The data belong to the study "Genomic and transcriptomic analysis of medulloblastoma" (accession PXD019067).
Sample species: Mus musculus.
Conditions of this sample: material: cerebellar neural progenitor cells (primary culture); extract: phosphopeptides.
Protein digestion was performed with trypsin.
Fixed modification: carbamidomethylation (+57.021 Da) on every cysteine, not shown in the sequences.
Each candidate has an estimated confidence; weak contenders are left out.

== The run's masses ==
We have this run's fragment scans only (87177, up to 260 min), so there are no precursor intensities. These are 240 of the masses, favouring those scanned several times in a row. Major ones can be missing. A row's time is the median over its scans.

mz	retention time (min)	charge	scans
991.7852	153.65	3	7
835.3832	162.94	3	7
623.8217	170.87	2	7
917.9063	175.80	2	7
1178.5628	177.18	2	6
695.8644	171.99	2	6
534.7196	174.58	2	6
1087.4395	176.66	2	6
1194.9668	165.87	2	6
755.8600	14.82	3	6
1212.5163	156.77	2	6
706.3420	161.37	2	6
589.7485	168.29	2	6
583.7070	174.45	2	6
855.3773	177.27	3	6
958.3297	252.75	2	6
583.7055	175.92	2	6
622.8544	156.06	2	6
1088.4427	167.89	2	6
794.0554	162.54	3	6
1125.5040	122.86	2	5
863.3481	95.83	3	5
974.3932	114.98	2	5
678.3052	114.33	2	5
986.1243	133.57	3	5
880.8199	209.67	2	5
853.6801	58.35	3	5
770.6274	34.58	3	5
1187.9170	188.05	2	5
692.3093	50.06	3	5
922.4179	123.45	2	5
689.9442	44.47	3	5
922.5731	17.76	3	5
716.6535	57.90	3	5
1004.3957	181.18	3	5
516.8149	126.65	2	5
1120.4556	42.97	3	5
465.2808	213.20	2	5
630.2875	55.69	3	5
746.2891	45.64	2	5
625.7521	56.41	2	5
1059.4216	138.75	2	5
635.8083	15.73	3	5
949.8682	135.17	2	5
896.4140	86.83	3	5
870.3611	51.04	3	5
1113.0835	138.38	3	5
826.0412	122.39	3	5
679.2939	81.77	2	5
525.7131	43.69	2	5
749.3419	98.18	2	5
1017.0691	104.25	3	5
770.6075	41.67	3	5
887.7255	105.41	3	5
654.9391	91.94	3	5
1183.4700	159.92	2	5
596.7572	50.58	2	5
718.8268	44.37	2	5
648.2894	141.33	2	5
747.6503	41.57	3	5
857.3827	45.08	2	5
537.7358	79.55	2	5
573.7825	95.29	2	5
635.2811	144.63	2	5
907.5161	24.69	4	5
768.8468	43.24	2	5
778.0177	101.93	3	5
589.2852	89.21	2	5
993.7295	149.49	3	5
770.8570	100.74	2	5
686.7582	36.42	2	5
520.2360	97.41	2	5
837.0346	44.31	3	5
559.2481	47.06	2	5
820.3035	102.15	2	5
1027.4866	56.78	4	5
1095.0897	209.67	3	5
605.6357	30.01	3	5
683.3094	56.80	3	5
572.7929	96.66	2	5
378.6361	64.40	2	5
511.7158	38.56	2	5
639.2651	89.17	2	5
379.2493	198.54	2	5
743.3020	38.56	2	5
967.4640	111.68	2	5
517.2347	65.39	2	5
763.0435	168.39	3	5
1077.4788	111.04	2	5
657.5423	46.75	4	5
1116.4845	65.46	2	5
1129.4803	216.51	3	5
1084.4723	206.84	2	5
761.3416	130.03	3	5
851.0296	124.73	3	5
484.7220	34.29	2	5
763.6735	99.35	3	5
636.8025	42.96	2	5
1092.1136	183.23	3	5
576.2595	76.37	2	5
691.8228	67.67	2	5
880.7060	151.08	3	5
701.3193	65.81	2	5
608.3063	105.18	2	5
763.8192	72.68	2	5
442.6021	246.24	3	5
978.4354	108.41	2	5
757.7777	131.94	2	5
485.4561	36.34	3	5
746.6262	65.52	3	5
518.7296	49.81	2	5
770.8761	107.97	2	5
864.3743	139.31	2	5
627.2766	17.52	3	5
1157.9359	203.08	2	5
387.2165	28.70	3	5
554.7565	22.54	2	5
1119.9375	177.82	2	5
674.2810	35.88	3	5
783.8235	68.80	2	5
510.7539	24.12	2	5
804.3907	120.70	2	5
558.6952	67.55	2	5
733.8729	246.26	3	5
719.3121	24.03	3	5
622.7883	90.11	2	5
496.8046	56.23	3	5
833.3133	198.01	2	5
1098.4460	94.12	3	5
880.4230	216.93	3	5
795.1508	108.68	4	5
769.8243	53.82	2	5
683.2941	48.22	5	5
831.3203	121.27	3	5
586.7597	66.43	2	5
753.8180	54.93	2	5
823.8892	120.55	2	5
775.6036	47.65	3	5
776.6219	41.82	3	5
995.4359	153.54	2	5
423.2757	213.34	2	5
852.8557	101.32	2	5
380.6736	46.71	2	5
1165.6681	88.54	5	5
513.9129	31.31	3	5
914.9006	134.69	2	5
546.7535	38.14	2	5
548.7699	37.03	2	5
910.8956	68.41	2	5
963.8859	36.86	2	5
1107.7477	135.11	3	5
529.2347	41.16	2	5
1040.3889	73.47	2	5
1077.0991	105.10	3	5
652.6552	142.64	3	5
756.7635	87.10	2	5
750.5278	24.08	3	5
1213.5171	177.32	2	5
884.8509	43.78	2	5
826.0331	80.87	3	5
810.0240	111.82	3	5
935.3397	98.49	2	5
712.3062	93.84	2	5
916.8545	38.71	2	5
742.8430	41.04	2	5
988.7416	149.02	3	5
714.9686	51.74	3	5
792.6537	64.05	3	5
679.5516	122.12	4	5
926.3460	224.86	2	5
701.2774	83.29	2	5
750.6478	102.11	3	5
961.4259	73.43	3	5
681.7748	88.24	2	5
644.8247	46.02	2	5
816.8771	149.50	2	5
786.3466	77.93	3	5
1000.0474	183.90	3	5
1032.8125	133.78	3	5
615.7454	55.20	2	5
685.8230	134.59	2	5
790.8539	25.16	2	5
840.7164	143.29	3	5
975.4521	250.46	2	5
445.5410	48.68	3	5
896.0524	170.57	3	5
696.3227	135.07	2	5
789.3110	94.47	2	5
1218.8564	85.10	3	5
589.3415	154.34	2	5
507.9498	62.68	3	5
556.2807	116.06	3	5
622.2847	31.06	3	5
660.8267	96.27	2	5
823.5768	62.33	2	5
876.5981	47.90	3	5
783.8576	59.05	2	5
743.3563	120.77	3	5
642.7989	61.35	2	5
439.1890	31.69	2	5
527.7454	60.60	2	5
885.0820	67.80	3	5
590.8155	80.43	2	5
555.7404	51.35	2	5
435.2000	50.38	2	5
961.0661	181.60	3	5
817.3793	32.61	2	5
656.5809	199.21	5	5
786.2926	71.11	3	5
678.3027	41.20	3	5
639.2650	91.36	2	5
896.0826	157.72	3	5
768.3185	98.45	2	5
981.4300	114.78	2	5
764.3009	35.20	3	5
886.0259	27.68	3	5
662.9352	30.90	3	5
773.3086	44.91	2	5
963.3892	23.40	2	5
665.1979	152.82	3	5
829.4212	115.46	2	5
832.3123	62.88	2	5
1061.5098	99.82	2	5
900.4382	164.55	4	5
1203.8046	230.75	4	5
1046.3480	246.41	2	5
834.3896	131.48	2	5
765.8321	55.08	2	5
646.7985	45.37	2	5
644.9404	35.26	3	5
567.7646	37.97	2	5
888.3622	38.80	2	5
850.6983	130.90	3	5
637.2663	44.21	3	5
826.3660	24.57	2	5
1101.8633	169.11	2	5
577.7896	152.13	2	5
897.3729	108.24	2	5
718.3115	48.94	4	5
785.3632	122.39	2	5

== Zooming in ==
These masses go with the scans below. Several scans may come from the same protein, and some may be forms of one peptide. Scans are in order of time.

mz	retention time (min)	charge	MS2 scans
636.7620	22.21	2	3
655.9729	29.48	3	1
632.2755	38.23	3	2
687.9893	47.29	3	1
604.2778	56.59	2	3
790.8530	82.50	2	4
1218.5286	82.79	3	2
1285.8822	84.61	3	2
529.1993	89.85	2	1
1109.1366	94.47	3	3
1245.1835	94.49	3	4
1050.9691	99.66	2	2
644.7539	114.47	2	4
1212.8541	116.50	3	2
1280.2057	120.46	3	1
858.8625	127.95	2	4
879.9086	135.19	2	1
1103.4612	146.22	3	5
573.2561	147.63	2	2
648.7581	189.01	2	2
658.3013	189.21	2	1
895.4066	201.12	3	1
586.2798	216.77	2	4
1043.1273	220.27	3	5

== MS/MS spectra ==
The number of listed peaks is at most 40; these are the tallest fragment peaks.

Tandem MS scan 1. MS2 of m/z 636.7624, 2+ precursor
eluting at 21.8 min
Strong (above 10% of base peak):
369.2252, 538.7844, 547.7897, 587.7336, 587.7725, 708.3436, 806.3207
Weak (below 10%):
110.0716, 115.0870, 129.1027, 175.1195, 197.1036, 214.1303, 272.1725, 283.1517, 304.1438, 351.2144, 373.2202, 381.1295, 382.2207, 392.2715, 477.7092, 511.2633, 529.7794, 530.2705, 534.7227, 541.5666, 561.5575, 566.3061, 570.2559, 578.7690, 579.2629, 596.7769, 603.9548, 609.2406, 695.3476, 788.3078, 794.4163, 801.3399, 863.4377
Fragment ions: {"y1 +R": 175.1195, "y2 +P": 272.1725, "y3 +P": 369.2252, "b2 +GR": 214.1303, "b3 +S[Phospho]": 381.1295, "b5 +VE": 609.2406, "y3-H2O": 351.2144, "y5-H3PO4": 566.3061, "y6-H3PO4": 695.3476, "y7-H3PO4": 794.4163, "b2-NH3": 197.1036, "b3-H3PO4": 283.1517, "b4-H3PO4": 382.2207, "b5-H3PO4": 511.2633, "b7-H3PO4": 806.3207, "p-H3PO4^2": 587.7725}
Candidates:
#1 GRS[Phospho]VEQS[Phospho]PPR [confident]
From: Dapper homolog 3 (Dact3, Q0PHV7)

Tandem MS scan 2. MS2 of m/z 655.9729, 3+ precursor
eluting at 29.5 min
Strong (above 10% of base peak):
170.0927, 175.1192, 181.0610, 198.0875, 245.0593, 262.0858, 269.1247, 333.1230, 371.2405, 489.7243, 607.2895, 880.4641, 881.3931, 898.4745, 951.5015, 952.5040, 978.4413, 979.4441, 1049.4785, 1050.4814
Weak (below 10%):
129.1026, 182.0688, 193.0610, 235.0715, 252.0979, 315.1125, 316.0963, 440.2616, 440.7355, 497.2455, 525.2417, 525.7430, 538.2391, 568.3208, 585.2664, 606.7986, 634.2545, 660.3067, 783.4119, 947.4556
Fragment ions: {"y1 +R": 175.1192, "y6": 660.3067, "y9 +SSL": 947.4556}
Candidates:
#1 SSS[Phospho]PGKPQAVSSLSSSHSR [unlikely]
#2 S[Phospho]SSPGKPQAVSSLSSSHSR [unlikely]
#3 SS[Phospho]SPGKPQAVSSLSSSHSR [unlikely]
From: AF4/FMR2 family member 4 (Aff4, Q9ESC8), if the peptide is right

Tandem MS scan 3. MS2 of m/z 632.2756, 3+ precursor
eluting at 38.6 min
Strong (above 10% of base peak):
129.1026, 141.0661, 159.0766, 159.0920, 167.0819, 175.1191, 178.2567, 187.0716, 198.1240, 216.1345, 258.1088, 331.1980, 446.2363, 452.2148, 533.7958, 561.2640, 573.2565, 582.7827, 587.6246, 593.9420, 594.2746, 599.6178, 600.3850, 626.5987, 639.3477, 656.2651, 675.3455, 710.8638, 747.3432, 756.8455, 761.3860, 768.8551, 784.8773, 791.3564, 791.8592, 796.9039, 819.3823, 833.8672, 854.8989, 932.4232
Fragment ions: {"y1 +R": 175.1191, "y4 +SPS": 446.2363, "y5 +D": 561.2640, "y6 +W": 747.3432, "y8 +AN": 932.4232, "y13^2": 756.8455, "b2 +SK": 216.1345, "y14-H3PO4^2": 791.3564, "b2-H2O": 198.1240, "p-H3PO4^3": 599.6178, "p-NH3^3": 626.5987, "W immonium": 159.0920, "y14-H3PO4^2 13C": 791.8592}
Candidates:
#1 SKS[Phospho]PRDPDANWDSPSR [probable]
From: AF4/FMR2 family member 4 (Aff4, Q9ESC8)

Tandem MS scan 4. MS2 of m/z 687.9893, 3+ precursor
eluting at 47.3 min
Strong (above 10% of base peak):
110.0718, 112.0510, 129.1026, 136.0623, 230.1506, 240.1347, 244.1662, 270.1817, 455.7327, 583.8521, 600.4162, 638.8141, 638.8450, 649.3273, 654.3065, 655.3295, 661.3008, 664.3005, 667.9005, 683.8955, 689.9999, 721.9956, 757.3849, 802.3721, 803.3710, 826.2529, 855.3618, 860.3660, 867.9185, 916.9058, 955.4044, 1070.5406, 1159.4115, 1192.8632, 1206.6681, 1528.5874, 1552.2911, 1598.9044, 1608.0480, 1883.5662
Fragment ions: {"y7": 855.3618, "y15^2": 860.3660, "y16^2 +L": 916.9058, "y17^3 +K": 654.3065, "b2 +TK": 230.1506, "b10": 1070.5406, "y1-H2O": 129.1026, "y7-H3PO4": 757.3849, "y16-H3PO4^2": 867.9185, "p-H3PO4^3": 655.3295, "H immonium": 110.0718}
Candidates:
#1 TKLDEDASPLHPTSS[Phospho]QQK [unlikely]
#2 TKLDEDASPLHPTS[Phospho]SQQK [unlikely]
#3 TKLDEDASPLHPT[Phospho]SSQQK [unlikely]
From: Pleckstrin homology domain-containing family M member 2 (Plekhm2, Q80TQ5), if the peptide is right

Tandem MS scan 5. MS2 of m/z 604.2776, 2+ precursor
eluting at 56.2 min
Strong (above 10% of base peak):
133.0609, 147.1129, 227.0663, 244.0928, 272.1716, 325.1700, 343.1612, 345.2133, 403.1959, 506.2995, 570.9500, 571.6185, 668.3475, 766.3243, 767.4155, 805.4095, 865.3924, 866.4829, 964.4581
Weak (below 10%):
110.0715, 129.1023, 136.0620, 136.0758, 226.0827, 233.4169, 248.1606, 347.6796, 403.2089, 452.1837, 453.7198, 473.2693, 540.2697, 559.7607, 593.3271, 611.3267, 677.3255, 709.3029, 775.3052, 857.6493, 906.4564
Fragment ions: {"y2 +PR": 272.1716, "y6": 709.3029, "y7 +G": 766.3243, "y8 +V": 865.3924, "y9 +V": 964.4581, "b2 +DQ": 244.0928, "b3 +V": 343.1612, "y6-H3PO4": 611.3267, "y7-H3PO4": 668.3475, "y8-H3PO4": 767.4155, "y9-H3PO4": 866.4829, "b2-H2O": 226.0827, "b2-NH3": 227.0663}
Candidates:
#1 DQVVGGNVS[Phospho]PR [confident]
From: Zinc finger protein 318 (Znf318, Q99PP2)

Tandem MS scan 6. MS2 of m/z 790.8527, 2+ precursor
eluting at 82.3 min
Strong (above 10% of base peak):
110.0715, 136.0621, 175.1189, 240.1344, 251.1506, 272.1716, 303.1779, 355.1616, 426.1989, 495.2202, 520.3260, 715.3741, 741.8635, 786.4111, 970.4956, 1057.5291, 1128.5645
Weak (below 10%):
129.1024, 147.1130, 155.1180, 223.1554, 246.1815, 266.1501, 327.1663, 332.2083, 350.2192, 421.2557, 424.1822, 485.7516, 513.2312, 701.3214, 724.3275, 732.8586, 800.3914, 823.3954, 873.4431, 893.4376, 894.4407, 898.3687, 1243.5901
Fragment ions: {"y1 +R": 175.1189, "y3 +GA": 303.1779, "y7": 715.3741, "y8 +A": 786.4111, "y9 +S": 873.4431, "y10 +P": 970.4956, "y10^2": 485.7516, "y11 +S": 1057.5291, "y12 +A": 1128.5645, "y13 +D": 1243.5901, "b3-H3PO4": 240.1344, "b4-H3PO4": 355.1616, "b5-H3PO4": 426.1989, "b6-H3PO4": 513.2312, "p-H3PO4^2": 741.8635}
Candidates:
#1 S[Phospho]LGDASPSAPESVGAR [confident]
From: Dapper homolog 3 (Dact3, Q0PHV7)

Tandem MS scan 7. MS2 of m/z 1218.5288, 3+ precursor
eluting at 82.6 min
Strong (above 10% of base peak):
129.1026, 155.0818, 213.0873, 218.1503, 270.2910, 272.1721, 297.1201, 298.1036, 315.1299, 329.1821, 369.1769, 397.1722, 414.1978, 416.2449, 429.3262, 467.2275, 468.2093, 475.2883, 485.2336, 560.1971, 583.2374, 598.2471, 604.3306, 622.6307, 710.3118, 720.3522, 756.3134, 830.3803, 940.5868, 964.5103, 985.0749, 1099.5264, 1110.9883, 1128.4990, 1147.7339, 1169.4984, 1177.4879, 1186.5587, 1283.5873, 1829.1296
Fragment ions: {"y2 +AK": 218.1503, "y4 +KE": 475.2883, "y5 +E": 604.3306, "y21^2": 1177.4879, "b3 +QAD": 315.1299, "b4 +V": 414.1978, "b5 +A": 485.2336, "y1-H2O": 129.1026, "y3-H2O": 329.1821, "y10-H3PO4": 1099.5264, "y11-H3PO4": 1186.5587, "y21-H3PO4^2": 1128.4990, "b3-H2O": 297.1201, "b3-NH3": 298.1036, "b4-NH3": 397.1722, "b5-H2O": 467.2275, "b5-NH3": 468.2093, "b6-NH3": 583.2374, "b7-H2O": 710.3118, "b11-H2O": 1169.4984, "b12-NH3": 1283.5873, "PAENGE internal": 598.2471}
Candidates:
#1 QADVADQQTTELPAENGETENQSPAS[Phospho]EEEKEAK [probable]
From: Non-histone chromosomal protein HMG-14 (Hmgn1, P18608)

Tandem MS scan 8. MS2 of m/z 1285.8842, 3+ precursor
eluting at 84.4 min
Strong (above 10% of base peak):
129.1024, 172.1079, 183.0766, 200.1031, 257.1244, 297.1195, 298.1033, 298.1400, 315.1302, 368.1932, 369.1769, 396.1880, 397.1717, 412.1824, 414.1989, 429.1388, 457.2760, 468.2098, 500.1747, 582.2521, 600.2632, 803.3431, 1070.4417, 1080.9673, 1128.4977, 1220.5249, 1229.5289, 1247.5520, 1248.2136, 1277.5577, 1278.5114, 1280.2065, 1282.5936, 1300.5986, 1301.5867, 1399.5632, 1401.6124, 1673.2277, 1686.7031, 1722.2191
Compared with scan 7, this peptide measures about 202.07 Da heavier. Recurring here: that scan's b3 and b4. Shifted by that mass, divided by the ion's charge: scan 7's y21^2 to 1278.5114 (y23^2 here).
Fragment ions: {"y3 +KS[Phospho]D": 429.1388, "y4 +A": 500.1747, "y12": 1399.5632, "y23^2": 1278.5114, "b2 +QA": 200.1031, "b3 +D": 315.1302, "b4 +V": 414.1989, "b6 +AD": 600.2632, "b12": 1300.5986, "y12-H3PO4": 1301.5867, "y20-H3PO4^2": 1080.9673, "y23-H3PO4^2": 1229.5289, "b2-NH3": 183.0766, "b3-H2O": 297.1195, "b3-NH3": 298.1033, "b4-H2O": 396.1880, "b4-NH3": 397.1717, "b5-NH3": 468.2098, "b6-H2O": 582.2521, "b12-H2O": 1282.5936, "a2": 172.1079, "p-NH3^3": 1280.2065, "QQ internal": 257.1244, "PAE internal": 298.1400, "PAEN internal": 412.1824, "KEAK internal": 457.2760}
Candidates:
#1 QADVADQQTTELPAENGETENQSPASEEEKEAKS[Phospho]D [probable]
From: Non-histone chromosomal protein HMG-14 (Hmgn1, P18608)

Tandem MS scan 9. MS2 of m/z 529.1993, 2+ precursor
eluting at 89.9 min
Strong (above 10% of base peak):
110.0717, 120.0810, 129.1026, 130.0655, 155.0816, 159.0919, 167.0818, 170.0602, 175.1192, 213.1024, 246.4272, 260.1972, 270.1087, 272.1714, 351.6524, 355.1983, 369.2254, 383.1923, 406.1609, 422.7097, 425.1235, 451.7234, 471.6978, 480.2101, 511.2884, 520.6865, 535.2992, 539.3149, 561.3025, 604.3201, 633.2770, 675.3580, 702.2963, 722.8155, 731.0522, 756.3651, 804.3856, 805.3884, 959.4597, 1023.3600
Fragment ions: {"y1 +R": 175.1192, "y2 +P": 272.1714, "y3 +P": 369.2254, "y5 +PS[Phospho]": 633.2770, "b3 +WAS[Phospho]": 425.1235, "y5-H3PO4": 535.2992, "y6-H3PO4": 702.2963, "y6-H3PO4^2": 351.6524, "p-H3PO4^2": 480.2101, "p-NH3^2": 520.6865, "W immonium": 159.0919}
Candidates:
#1 WAS[Phospho]PS[Phospho]PPR [confident]
From: Zinc finger protein 318 (Znf318, Q99PP2)

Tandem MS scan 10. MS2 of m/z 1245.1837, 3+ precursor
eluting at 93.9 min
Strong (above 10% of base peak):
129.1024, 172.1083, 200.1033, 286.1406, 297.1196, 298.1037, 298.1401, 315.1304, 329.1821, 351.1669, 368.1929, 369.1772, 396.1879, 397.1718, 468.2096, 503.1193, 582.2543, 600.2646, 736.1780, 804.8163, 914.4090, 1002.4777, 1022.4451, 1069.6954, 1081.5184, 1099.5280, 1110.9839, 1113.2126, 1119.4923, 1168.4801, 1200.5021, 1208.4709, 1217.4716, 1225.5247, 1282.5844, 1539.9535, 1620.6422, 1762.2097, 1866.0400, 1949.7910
Relative to scan 8, the neutral mass is about 122.10 Da lighter. The peaks in common include that scan's b2, b3 and b6. Shifted by that mass, divided by the ion's charge: scan 8's y23^2 to 1217.4716 (y21^2 here).
Fragment ions: {"y21^2": 1217.4716, "b2 +QA": 200.1033, "b3 +D": 315.1304, "b6 +VAD": 600.2646, "y1-H2O": 129.1024, "y3-H2O": 329.1821, "y9-H3PO4": 1002.4777, "y10-H3PO4": 1099.5280, "y21-H3PO4^2": 1168.4801, "y21-H2O^2": 1208.4709, "b3-H2O": 297.1196, "b3-NH3": 298.1037, "b4-H2O": 396.1879, "b4-NH3": 397.1718, "b5-NH3": 468.2096, "b6-H2O": 582.2543, "b12-H2O": 1282.5844, "a2": 172.1083, "ADV internal": 286.1406, "PAE internal": 298.1401}
Candidates:
#1 QADVADQQTTELPAENGETENQS[Phospho]PAS[Phospho]EEEKEAK [possible]
From: Non-histone chromosomal protein HMG-14 (Hmgn1, P18608), if the peptide is right

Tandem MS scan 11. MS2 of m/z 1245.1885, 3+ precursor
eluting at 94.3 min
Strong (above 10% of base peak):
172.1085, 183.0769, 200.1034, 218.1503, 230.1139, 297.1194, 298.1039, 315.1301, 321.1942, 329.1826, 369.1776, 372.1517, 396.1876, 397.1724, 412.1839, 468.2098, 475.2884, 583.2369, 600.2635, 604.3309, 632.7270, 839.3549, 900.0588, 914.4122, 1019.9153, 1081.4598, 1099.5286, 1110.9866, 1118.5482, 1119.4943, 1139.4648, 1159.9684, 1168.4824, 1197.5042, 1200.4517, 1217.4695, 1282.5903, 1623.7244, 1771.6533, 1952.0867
Relative to scan 7, the neutral mass is about 79.98 Da heavier. Recurring here: scan 7's b3, y2, y4 and y5. Shifted by that mass, divided by the ion's charge: that scan's y21^2 to 1217.4695.
Fragment ions: {"y2 +AK": 218.1503, "y4 +KE": 475.2884, "y5 +E": 604.3309, "y10": 1197.5042, "y21^2": 1217.4695, "b2 +QA": 200.1034, "b3 +D": 315.1301, "b6 +VAD": 600.2635, "y3-H2O": 329.1826, "y10-H3PO4": 1099.5286, "y18-H3PO4^2": 1019.9153, "y21-H3PO4^2": 1168.4824, "b2-NH3": 183.0769, "b3-H2O": 297.1194, "b3-NH3": 298.1039, "b4-H2O": 396.1876, "b4-NH3": 397.1724, "b5-NH3": 468.2098, "b6-NH3": 583.2369, "b8-NH3": 839.3549, "b12-H2O": 1282.5903, "a2": 172.1085, "QT internal": 230.1139, "DQQ internal": 372.1517, "PAEN internal": 412.1839}
Candidates:
#1 QADVADQQTTELPAENGETENQS[Phospho]PAS[Phospho]EEEKEAK [likely]
#2 QADVADQQTTELPAENGET[Phospho]ENQSPAS[Phospho]EEEKEAK [unlikely]
From: Non-histone chromosomal protein HMG-14 (Hmgn1, P18608)

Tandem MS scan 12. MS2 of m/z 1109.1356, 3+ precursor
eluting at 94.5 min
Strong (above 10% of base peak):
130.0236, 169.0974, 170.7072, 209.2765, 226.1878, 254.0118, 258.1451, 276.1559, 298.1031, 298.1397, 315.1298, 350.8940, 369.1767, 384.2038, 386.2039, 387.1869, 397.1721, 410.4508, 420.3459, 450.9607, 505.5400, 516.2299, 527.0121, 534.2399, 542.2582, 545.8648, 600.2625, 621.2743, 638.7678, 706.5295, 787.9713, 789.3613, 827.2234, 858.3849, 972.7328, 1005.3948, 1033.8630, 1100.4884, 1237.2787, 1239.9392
Fragment ions: {"y2 +EK": 276.1559, "y4 +EE": 534.2399, "y5 +S": 621.2743, "y7 +PA": 789.3613, "b3 +QAD": 315.1298, "b6 +VAD": 600.2625, "y2-H2O": 258.1451, "y3-H2O": 387.1869, "y4-H2O": 516.2299, "y8-H3PO4": 858.3849, "y10-H3PO4": 1100.4884, "b3-NH3": 298.1031, "b4-NH3": 397.1721, "PA internal": 169.0974, "PAE internal": 298.1397}
Candidates:
#1 QADVADQQTTELPAENGETENQS[Phospho]PASEEEK [probable]
From: Non-histone chromosomal protein HMG-14 (Hmgn1, P18608)

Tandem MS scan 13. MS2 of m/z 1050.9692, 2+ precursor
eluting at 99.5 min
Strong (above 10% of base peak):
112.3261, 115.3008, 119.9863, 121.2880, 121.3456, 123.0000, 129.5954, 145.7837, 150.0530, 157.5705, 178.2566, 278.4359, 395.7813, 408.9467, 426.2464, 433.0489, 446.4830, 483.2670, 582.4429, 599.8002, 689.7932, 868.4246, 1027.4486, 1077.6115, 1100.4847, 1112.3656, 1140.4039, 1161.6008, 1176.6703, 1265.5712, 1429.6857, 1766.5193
Fragment ions: {"y4": 426.2464, "y5 +G": 483.2670, "y9": 868.4246, "y12 +PPV": 1161.6008}
Candidates:
#1 EESGEQLS[Phospho]PPVEAGQGPPGR [possible]
From: Zinc finger and BTB domain containing 16 (Zbtb16, Q3UQ17), if the peptide is right

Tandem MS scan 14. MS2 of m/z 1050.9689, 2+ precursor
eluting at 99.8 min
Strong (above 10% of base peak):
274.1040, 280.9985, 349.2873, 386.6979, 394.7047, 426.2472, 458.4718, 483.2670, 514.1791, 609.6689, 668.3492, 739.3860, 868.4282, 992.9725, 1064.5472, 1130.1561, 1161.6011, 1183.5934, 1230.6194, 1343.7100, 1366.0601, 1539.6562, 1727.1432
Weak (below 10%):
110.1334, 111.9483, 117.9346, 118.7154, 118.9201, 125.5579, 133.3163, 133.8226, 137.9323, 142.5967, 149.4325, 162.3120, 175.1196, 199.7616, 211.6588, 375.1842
Fragment ions: {"y1 +R": 175.1196, "y4 +PPG": 426.2472, "y5 +G": 483.2670, "y7 +GQ": 668.3492, "y8 +A": 739.3860, "y9 +E": 868.4282, "y11 +PV": 1064.5472, "y12 +P": 1161.6011, "y13-H3PO4": 1230.6194, "y14-H3PO4": 1343.7100, "b5-H2O": 514.1791, "ESG internal": 274.1040}
Candidates:
#1 EESGEQLS[Phospho]PPVEAGQGPPGR [confident]
From: Zinc finger and BTB domain containing 16 (Zbtb16, Q3UQ17)

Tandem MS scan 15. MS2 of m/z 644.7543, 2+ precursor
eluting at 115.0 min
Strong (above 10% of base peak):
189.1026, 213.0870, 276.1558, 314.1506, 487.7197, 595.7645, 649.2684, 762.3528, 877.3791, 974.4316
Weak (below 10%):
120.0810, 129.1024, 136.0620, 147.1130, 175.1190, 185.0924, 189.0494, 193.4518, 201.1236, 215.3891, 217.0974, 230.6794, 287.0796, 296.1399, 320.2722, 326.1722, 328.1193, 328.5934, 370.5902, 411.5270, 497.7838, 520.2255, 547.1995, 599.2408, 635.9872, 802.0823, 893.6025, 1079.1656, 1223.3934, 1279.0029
Fragment ions: {"y1 +K": 147.1130, "y2 +E": 276.1558, "y4 +DE": 520.2255, "y5 +E": 649.2684, "y6 +I": 762.3528, "y7 +D": 877.3791, "y8 +P": 974.4316, "y8^2": 487.7197, "y1-H2O": 129.1024, "b2-H3PO4": 217.0974, "b3-H3PO4": 314.1506, "a2": 287.0796, "p-H3PO4^2": 595.7645, "PD-CO internal": 185.0924, "PD internal": 213.0870, "PDI internal": 326.1722, "F immonium": 120.0810}
Candidates:
#1 S[Phospho]FPDIEDEEK [confident]
From: Zinc finger protein 318 (Znf318, Q99PP2)

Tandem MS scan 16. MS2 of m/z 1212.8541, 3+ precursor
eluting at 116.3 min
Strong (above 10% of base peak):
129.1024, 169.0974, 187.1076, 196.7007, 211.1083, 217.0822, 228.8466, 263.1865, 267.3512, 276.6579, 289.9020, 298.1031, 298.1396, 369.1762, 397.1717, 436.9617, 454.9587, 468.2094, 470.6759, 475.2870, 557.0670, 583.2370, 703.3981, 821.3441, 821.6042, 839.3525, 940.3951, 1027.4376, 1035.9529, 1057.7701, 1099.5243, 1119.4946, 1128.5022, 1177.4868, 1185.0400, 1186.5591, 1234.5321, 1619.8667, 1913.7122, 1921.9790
Against scan 7, the neutral mass is about 17.02 Da lighter. Shared peaks include that scan's y4 and y21^2. Shifted by that mass: scan 7's b3 to 298.1031, b4 to 397.1717, b5 to 468.2094.
Fragment ions: {"y4": 475.2870, "y21^2": 1177.4868, "b3 +[Gln->pyro-Glu]-QAD": 298.1031, "b4 +V": 397.1717, "b5 +A": 468.2094, "b6 +D": 583.2370, "b8 +QQ": 839.3525, "b9 +T": 940.3951, "y1-H2O": 129.1024, "y10-H3PO4": 1099.5243, "y11-H3PO4": 1186.5591, "y21-H3PO4^2": 1128.5022, "y22-H3PO4^2": 1185.0400, "b8-H2O": 821.3441, "a4": 369.1762, "PA internal": 169.0974, "PAE internal": 298.1396}
Candidates:
#1 [Gln->pyro-Glu]-QADVADQQTTELPAENGETENQSPAS[Phospho]EEEKEAK [probable]
From: Non-histone chromosomal protein HMG-14 (Hmgn1, P18608)

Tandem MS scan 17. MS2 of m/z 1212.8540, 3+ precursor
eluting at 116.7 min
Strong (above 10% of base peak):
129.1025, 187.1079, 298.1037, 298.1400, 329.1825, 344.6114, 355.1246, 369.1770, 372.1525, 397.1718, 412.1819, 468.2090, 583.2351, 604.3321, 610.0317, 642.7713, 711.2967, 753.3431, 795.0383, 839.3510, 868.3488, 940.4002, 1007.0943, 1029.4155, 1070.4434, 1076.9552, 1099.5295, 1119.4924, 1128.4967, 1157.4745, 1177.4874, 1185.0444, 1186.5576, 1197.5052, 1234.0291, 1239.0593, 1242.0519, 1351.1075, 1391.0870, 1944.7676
The same precursor as scan 16 and at about the same time. Shared peaks include scan 16's b3, b4, b5, b6, b8, b9 and y21^2.
Fragment ions: {"y5": 604.3321, "y8 +S[Phospho]EE": 1029.4155, "y10 +PA": 1197.5052, "y11^2 +S": 642.7713, "y21^2": 1177.4874, "y22^2 +L": 1234.0291, "b3 +[Gln->pyro-Glu]-QAD": 298.1037, "b4 +V": 397.1718, "b5 +A": 468.2090, "b6 +D": 583.2351, "b7 +Q": 711.2967, "b8 +Q": 839.3510, "b9 +T": 940.4002, "y1-H2O": 129.1025, "y3-H2O": 329.1825, "y10-H3PO4": 1099.5295, "y11-H3PO4": 1186.5576, "y21-H3PO4^2": 1128.4967, "y22-H3PO4^2": 1185.0444, "y25-NH3^2": 1391.0870, "a4": 369.1770, "PAE internal": 298.1400, "DQQ internal": 372.1525, "PAEN internal": 412.1819}
Candidates:
#1 [Gln->pyro-Glu]-QADVADQQTTELPAENGETENQSPAS[Phospho]EEEKEAK [probable]
From: Non-histone chromosomal protein HMG-14 (Hmgn1, P18608)

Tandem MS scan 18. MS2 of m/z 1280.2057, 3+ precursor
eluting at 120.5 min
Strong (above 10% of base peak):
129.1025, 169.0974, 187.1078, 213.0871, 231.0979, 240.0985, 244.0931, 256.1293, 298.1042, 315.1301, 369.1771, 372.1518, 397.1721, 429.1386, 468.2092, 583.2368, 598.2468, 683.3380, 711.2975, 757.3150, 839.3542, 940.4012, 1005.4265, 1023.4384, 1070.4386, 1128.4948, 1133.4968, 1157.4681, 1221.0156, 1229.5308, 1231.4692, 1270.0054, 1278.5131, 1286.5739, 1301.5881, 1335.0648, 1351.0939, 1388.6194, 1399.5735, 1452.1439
Compared with scan 8, this peptide measures about 17.04 Da lighter. The peaks in common include that scan's y3, y12 and y23^2. Moved by the same mass: that scan's b4 to 397.1721, b6 to 583.2368.
Fragment ions: {"y3 +KS[Phospho]D": 429.1386, "y6 +KEA": 757.3150, "y10": 1231.4692, "y12 +PA": 1399.5735, "y23^2": 1278.5131, "y24^2 +L": 1335.0648, "b3 +[Gln->pyro-Glu]-QAD": 298.1042, "b4 +V": 397.1721, "b5 +A": 468.2092, "b6 +D": 583.2368, "b7 +Q": 711.2975, "b8 +Q": 839.3542, "b9 +T": 940.4012, "y10-H3PO4": 1133.4968, "y12-H3PO4": 1301.5881, "y13-H3PO4": 1388.6194, "y23-H3PO4^2": 1229.5308, "y23-NH3^2": 1270.0054, "b10-H2O": 1023.4384, "a4": 369.1771, "PA internal": 169.0974, "TE-H2O internal": 213.0871, "TE internal": 231.0979, "DQ internal": 244.0931, "SPA internal": 256.1293, "ADQ internal": 315.1301, "DQQ internal": 372.1518, "PAENGE internal": 598.2468}
Candidates:
#1 [Gln->pyro-Glu]-QADVADQQTTELPAENGETENQSPASEEEKEAKS[Phospho]D [probable]
From: Non-histone chromosomal protein HMG-14 (Hmgn1, P18608)

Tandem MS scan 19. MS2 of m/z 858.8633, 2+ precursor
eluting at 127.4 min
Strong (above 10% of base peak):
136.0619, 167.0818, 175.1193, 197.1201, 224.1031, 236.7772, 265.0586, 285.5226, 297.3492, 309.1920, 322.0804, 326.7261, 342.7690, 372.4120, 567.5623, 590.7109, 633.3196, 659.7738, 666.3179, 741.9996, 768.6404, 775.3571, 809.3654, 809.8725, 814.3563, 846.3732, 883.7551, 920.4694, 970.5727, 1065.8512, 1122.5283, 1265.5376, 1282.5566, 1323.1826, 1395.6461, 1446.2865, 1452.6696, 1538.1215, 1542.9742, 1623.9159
Fragment ions: {"y1 +R": 175.1193, "y5": 633.3196, "y8 +SSL": 920.4694, "y10 +SD": 1122.5283, "y11 +C": 1282.5566, "y12 +L": 1395.6461, "y13 +G": 1452.6696, "y14^2 +P": 775.3571, "b2 +S[Phospho]P": 265.0586, "b3 +G": 322.0804, "y11-NH3": 1265.5376, "b2-H3PO4": 167.0818, "b3-H3PO4": 224.1031, "p-H3PO4^2": 809.8725}
Candidates:
#1 S[Phospho]PGLCSDSSLEESLR [confident]
From: Zinc finger protein 318 (Znf318, Q99PP2)

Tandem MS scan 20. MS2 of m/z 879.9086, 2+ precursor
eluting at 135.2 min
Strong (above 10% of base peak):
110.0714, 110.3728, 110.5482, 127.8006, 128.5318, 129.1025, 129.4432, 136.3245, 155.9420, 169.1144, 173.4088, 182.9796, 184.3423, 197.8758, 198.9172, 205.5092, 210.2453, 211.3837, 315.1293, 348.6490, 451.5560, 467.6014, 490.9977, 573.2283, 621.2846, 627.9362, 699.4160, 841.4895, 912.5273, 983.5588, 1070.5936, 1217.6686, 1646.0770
Fragment ions: {"y7": 699.4160, "y9 +AA": 841.4895, "y10 +A": 912.5273, "y11 +A": 983.5588, "y12 +S": 1070.5936, "y13 +F": 1217.6686, "b4-H3PO4": 315.1293}
Candidates:
#1 S[Phospho]SSAEFSAAAAPGSALVR [possible]
#2 SSS[Phospho]AEFSAAAAPGSALVR [unlikely]
#3 SS[Phospho]SAEFSAAAAPGSALVR [unlikely]
From: Zinc finger FYVE domain-containing protein 26 (Zfyve26, Q5DU37)

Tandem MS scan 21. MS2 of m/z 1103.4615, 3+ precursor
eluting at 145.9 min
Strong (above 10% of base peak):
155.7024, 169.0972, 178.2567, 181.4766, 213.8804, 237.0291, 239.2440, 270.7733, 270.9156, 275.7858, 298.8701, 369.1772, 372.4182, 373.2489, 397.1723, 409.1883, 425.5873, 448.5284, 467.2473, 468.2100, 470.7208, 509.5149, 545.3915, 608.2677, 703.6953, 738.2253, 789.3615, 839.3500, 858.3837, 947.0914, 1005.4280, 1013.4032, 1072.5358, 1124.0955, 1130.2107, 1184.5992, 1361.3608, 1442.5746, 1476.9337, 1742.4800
Against scan 17, the neutral mass is about 328.18 Da lighter. The peaks in common include scan 17's b4, b5 and b8. Moved by the same mass, divided by the ion's charge: scan 17's y21^2 to 1013.4032 (y18^2 here).
Fragment ions: {"y7": 789.3615, "y18^2": 1013.4032, "b4": 397.1723, "b5 +A": 468.2100, "b8 +DQQ": 839.3500, "y8-H3PO4": 858.3837, "a4": 369.1772}
Candidates:
#1 [Gln->pyro-Glu]-QADVADQQTTELPAENGETENQS[Phospho]PASEEEK [possible]
From: Non-histone chromosomal protein HMG-14 (Hmgn1, P18608), if the peptide is right

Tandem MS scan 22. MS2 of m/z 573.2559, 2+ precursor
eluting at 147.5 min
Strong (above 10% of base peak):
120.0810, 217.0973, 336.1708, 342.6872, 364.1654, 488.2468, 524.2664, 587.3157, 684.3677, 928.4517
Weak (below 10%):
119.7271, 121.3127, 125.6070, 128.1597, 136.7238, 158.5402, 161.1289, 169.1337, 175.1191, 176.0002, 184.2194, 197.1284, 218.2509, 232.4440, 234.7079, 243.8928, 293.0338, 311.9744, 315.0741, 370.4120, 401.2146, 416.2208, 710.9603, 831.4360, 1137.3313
Fragment ions: {"y1 +R": 175.1191, "y3 +PE": 401.2146, "y4 +S": 488.2468, "y5 +V": 587.3157, "y6 +P": 684.3677, "y6^2": 342.6872, "y7 +F": 831.4360, "y7^2": 416.2208, "b2 +FS[Phospho]": 315.0741, "b2-H3PO4": 217.0973, "b3-H3PO4": 364.1654, "p-H3PO4^2": 524.2664, "PV-CO internal": 169.1337, "PV internal": 197.1284, "F immonium": 120.0810}
Candidates:
#1 FS[Phospho]FPVSPER [confident]
From: Dapper homolog 3 (Dact3, Q0PHV7)

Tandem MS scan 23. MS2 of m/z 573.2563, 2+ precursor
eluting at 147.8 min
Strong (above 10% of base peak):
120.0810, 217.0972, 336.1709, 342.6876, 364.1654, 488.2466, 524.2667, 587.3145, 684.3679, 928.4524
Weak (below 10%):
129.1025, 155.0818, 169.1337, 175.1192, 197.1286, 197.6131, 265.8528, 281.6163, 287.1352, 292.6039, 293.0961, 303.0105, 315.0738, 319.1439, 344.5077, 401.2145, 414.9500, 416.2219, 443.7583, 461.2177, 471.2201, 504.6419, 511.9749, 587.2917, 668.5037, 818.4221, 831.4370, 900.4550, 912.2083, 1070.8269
Same precursor as scan 22 and at about the same time. The peaks in common include scan 22's y1, y3, y4, y5, y6, y6^2, y7 and y7^2.
Fragment ions: {"y1 +R": 175.1192, "y3 +PE": 401.2145, "y4 +S": 488.2466, "y5 +V": 587.3145, "y6 +P": 684.3679, "y6^2": 342.6876, "y7 +F": 831.4370, "y7^2": 416.2219, "b2 +FS[Phospho]": 315.0738, "y2-NH3": 287.1352, "y4-NH3": 471.2201, "y8-H3PO4": 900.4550, "b2-H3PO4": 217.0972, "b3-H3PO4": 364.1654, "b4-H3PO4": 461.2177, "p-H3PO4^2": 524.2667, "PV-CO internal": 169.1337, "PV internal": 197.1286, "F immonium": 120.0810}
Candidates:
#1 FS[Phospho]FPVSPER [confident]
From: Dapper homolog 3 (Dact3, Q0PHV7)

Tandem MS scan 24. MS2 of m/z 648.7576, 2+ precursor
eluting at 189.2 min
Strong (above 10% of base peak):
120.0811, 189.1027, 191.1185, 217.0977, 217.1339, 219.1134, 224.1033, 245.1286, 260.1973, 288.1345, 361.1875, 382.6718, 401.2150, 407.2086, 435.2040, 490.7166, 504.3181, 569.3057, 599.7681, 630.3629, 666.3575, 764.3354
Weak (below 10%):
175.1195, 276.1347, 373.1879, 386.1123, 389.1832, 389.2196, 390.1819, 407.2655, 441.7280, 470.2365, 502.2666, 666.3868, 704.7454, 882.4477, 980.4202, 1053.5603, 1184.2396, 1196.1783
Fragment ions: {"y1 +R": 175.1195, "y3 +PE": 401.2150, "y6 +PVS[Phospho]": 764.3354, "y6^2": 382.6718, "b2 +AF": 219.1134, "b3 +S[Phospho]": 386.1123, "y4-H3PO4": 470.2365, "y5-H3PO4": 569.3057, "y6-H3PO4": 666.3575, "y8-H3PO4": 980.4202, "y8-H3PO4^2": 490.7166, "b3-H3PO4": 288.1345, "b4-H3PO4": 435.2040, "a2": 191.1185, "p-H3PO4^2": 599.7681, "FP-CO internal": 217.1339, "FP internal": 245.1286, "F immonium": 120.0811}
Candidates:
#1 AFS[Phospho]FPVS[Phospho]PER [confident]
From: Dapper homolog 3 (Dact3, Q0PHV7)

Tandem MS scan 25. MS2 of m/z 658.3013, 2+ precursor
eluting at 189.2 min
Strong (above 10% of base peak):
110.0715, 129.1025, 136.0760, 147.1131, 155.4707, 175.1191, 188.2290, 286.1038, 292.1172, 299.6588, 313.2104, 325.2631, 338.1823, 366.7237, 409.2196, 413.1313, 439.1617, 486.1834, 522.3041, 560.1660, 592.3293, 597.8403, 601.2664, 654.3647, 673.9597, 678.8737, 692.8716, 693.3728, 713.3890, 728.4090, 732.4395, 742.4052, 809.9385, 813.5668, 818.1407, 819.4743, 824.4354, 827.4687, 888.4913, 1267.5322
Fragment ions: {"y1 +R": 175.1191, "y2 +Y": 338.1823, "y3 +A": 409.2196, "y4 +L": 522.3041, "y6 +PL": 732.4395, "y6^2": 366.7237, "y7 +S": 819.4743, "y8-H3PO4": 888.4913, "b5-H3PO4": 486.1834, "Y immonium": 136.0760}
Candidates:
#1 [Acetyl]-ASES[Phospho]SPLLAYR [probable]
From: Solute carrier family 12 member 9 (Slc12a9, Q99MR3)

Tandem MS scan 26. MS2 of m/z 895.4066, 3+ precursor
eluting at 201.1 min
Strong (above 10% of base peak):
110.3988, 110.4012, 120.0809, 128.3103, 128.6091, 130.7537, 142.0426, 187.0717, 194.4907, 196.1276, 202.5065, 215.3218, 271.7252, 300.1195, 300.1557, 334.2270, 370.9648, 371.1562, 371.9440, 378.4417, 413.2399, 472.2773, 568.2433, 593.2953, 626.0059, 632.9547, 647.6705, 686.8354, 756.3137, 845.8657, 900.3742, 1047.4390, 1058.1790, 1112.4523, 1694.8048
Fragment ions: {"y4": 472.2773, "y8": 900.3742, "y9 +F": 1047.4390, "b2 +EG": 187.0717, "b3 +L": 300.1557, "b4 +L": 413.2399, "PSD internal": 300.1195, "PASD internal": 371.1562, "F immonium": 120.0809}
Candidates:
#1 EGLLPASDQEAGGPSDIFSSSS[Phospho]PLDK [unlikely]
#2 EGLLPASDQEAGGPSDIFSSS[Phospho]SPLDK [unlikely]
#3 EGLLPASDQEAGGPSDIFSS[Phospho]SSPLDK [unlikely]
From: WASH complex subunit 2 (Washc2, Q6PGL7), if the peptide is right

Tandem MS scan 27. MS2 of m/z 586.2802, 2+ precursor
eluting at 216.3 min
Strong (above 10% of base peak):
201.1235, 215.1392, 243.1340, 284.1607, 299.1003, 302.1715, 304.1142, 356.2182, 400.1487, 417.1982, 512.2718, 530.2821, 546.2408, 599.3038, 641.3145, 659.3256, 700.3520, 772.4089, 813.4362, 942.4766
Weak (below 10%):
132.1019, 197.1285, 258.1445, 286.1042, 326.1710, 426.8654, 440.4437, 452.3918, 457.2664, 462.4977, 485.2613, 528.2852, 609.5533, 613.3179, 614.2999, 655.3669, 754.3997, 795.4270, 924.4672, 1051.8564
Fragment ions: {"y1 +L": 132.1019, "y2 +S[Phospho]": 299.1003, "y3 +T": 400.1487, "b2 +IE": 243.1340, "b3 +L": 356.2182, "b4 +T": 457.2664, "b6 +SD": 659.3256, "b7 +L": 772.4089, "y2-H3PO4": 201.1235, "y3-H3PO4": 302.1715, "y5-H3PO4": 530.2821, "b6-H2O": 641.3145, "b7-H2O": 754.3997, "b9-H3PO4": 942.4766, "a2": 215.1392, "TSD-H2O internal": 286.1042, "TSD internal": 304.1142, "LTSD internal": 417.1982}
Candidates:
#1 IELTSDLTS[Phospho]L [confident]
From: Matrix-remodelling associated 7 (Mxra7, Q9D1T2)

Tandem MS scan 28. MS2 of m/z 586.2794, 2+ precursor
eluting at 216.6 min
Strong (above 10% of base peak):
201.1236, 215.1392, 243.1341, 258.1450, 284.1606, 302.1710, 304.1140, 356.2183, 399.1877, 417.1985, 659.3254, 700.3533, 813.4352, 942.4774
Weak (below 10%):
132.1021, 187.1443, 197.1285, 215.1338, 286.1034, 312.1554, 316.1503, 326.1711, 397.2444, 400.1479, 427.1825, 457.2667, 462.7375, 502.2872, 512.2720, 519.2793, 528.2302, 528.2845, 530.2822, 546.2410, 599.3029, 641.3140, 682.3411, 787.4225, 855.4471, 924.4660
Same precursor as scan 27 and at about the same time. Recurring here: that scan's b2, b3, b4, b6, y1 and y3.
Fragment ions: {"y1 +L": 132.1021, "y3 +TS[Phospho]": 400.1479, "b2 +IE": 243.1341, "b3 +L": 356.2183, "b4 +T": 457.2667, "b6 +SD": 659.3254, "y2-H3PO4": 201.1236, "y3-H3PO4": 302.1710, "y5-H3PO4": 530.2822, "b6-H2O": 641.3140, "b8-H2O": 855.4471, "b9-H3PO4": 942.4774, "a2": 215.1392, "TSD-H2O internal": 286.1034, "TSD internal": 304.1140, "SDL internal": 316.1503, "LTSD internal": 417.1985}
Candidates:
#1 IELTSDLTS[Phospho]L [likely]
#2 IELTSDLT[Phospho]SL [unlikely]
From: Matrix-remodelling associated 7 (Mxra7, Q9D1T2)

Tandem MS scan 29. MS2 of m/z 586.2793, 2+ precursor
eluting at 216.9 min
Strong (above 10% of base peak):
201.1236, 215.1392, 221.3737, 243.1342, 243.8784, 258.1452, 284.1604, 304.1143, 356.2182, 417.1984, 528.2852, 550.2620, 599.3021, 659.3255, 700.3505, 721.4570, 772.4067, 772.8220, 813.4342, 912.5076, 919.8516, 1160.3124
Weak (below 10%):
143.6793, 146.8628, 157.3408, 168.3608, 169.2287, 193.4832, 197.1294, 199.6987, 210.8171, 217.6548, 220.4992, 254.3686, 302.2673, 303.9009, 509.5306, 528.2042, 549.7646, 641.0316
The same precursor as scan 27. The peaks in common include that scan's b2, b3, b6 and b7.
Fragment ions: {"b2 +IE": 243.1342, "b3 +L": 356.2182, "b6 +TSD": 659.3255, "b7 +L": 772.4067, "y2-H3PO4": 201.1236, "a2": 215.1392, "TSD internal": 304.1143, "LTSD internal": 417.1984}
Candidates:
#1 IELTSDLTS[Phospho]L [probable]
#2 IELTSDLT[Phospho]SL [unlikely]
From: Matrix-remodelling associated 7 (Mxra7, Q9D1T2)

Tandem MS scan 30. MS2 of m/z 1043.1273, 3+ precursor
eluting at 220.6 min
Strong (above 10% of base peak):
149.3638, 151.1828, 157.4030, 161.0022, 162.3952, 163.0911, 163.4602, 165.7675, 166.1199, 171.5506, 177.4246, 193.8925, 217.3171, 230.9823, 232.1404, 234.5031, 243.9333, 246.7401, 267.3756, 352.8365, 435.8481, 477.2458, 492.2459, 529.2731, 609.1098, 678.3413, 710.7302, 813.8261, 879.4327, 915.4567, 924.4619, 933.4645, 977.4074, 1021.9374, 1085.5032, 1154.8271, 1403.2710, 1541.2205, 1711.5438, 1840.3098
Fragment ions: {"y2 +GR": 232.1404, "y5 +PAE": 529.2731, "y9": 977.4074, "y20^2": 1021.9374, "b10": 1085.5032, "y9-H3PO4": 879.4327}
Candidates:
#1 AWAAAWEAEVPPEPAPPAAAS[Phospho]PPSS[Phospho]PAEGR [possible]
#2 AWAAAWEAEVPPEPAPPAAAS[Phospho]PPS[Phospho]SPAEGR [unlikely]
From: Dapper homolog 3 (Dact3, Q0PHV7), if the peptide is right

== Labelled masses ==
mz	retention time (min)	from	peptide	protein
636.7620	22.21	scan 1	GRS[Phospho]VEQS[Phospho]PPR	Dact3
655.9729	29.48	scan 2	SSS[Phospho]PGKPQAVSSLSSSHSR (only a guess)	Aff4, if the peptide is right
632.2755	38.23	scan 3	SKS[Phospho]PRDPDANWDSPSR	Aff4
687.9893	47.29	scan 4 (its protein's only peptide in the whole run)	TKLDEDASPLHPTSS[Phospho]QQK (only a guess)	Plekhm2, if the peptide is right (rests on one peptide)
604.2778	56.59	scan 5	DQVVGGNVS[Phospho]PR	Znf318
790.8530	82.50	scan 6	S[Phospho]LGDASPSAPESVGAR	Dact3
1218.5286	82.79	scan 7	QADVADQQTTELPAENGETENQSPAS[Phospho]EEEKEAK	Hmgn1
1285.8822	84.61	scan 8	QADVADQQTTELPAENGETENQSPASEEEKEAKS[Phospho]D	Hmgn1
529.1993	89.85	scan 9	WAS[Phospho]PS[Phospho]PPR	Znf318
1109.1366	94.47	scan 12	QADVADQQTTELPAENGETENQS[Phospho]PASEEEK	Hmgn1
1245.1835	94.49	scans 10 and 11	QADVADQQTTELPAENGETENQS[Phospho]PAS[Phospho]EEEKEAK (site uncertain)	Hmgn1
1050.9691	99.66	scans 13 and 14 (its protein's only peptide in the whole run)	EESGEQLS[Phospho]PPVEAGQGPPGR	Zbtb16 (rests on one peptide)
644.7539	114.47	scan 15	S[Phospho]FPDIEDEEK	Znf318
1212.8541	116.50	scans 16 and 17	[Gln->pyro-Glu]-QADVADQQTTELPAENGETENQSPAS[Phospho]EEEKEAK	Hmgn1
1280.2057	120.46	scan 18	[Gln->pyro-Glu]-QADVADQQTTELPAENGETENQSPASEEEKEAKS[Phospho]D	Hmgn1
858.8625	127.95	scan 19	S[Phospho]PGLCSDSSLEESLR	Znf318
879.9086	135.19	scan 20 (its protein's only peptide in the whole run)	S[Phospho]SSAEFSAAAAPGSALVR (site uncertain)	Zfyve26 (rests on one peptide)
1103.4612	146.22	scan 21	[Gln->pyro-Glu]-QADVADQQTTELPAENGETENQS[Phospho]PASEEEK (uncertain)	Hmgn1, if the peptide is right
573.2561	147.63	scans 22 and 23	FS[Phospho]FPVSPER	Dact3
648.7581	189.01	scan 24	AFS[Phospho]FPVS[Phospho]PER	Dact3
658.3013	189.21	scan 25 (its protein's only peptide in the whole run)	[Acetyl]-ASES[Phospho]SPLLAYR	Slc12a9 (rests on one peptide)
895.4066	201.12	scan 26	EGLLPASDQEAGGPSDIFSSSS[Phospho]PLDK (only a guess)	Washc2, if the peptide is right
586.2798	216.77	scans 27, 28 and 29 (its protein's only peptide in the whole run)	IELTSDLTS[Phospho]L	Mxra7 (rests on one peptide)
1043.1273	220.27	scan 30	AWAAAWEAEVPPEPAPPAAAS[Phospho]PPSS[Phospho]PAEGR (only a guess)	Dact3, if the peptide is right

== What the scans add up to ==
- Scans 1, 6, 22, 23 and 24: 4 peptides of Dapper homolog 3 (Dact3, Q0PHV7). These scans cover residues 4-13, 165-180 and 368-377 of its 610 residues. Scan 30 may belong here too.
- Scans 5, 9, 15 and 19: 4 peptides of Zinc finger protein 318 (Znf318, Q99PP2). These scans cover residues 67-74, 167-181, 557-566 and 2198-2208 of its 2237 residues.
- Scans 7, 8, 11, 12, 16, 17 and 18: 3 peptides of Non-histone chromosomal protein HMG-14 (Hmgn1, P18608). These scans cover residues 62-96 of its 96 residues. Scans 10 and 21 may belong here too.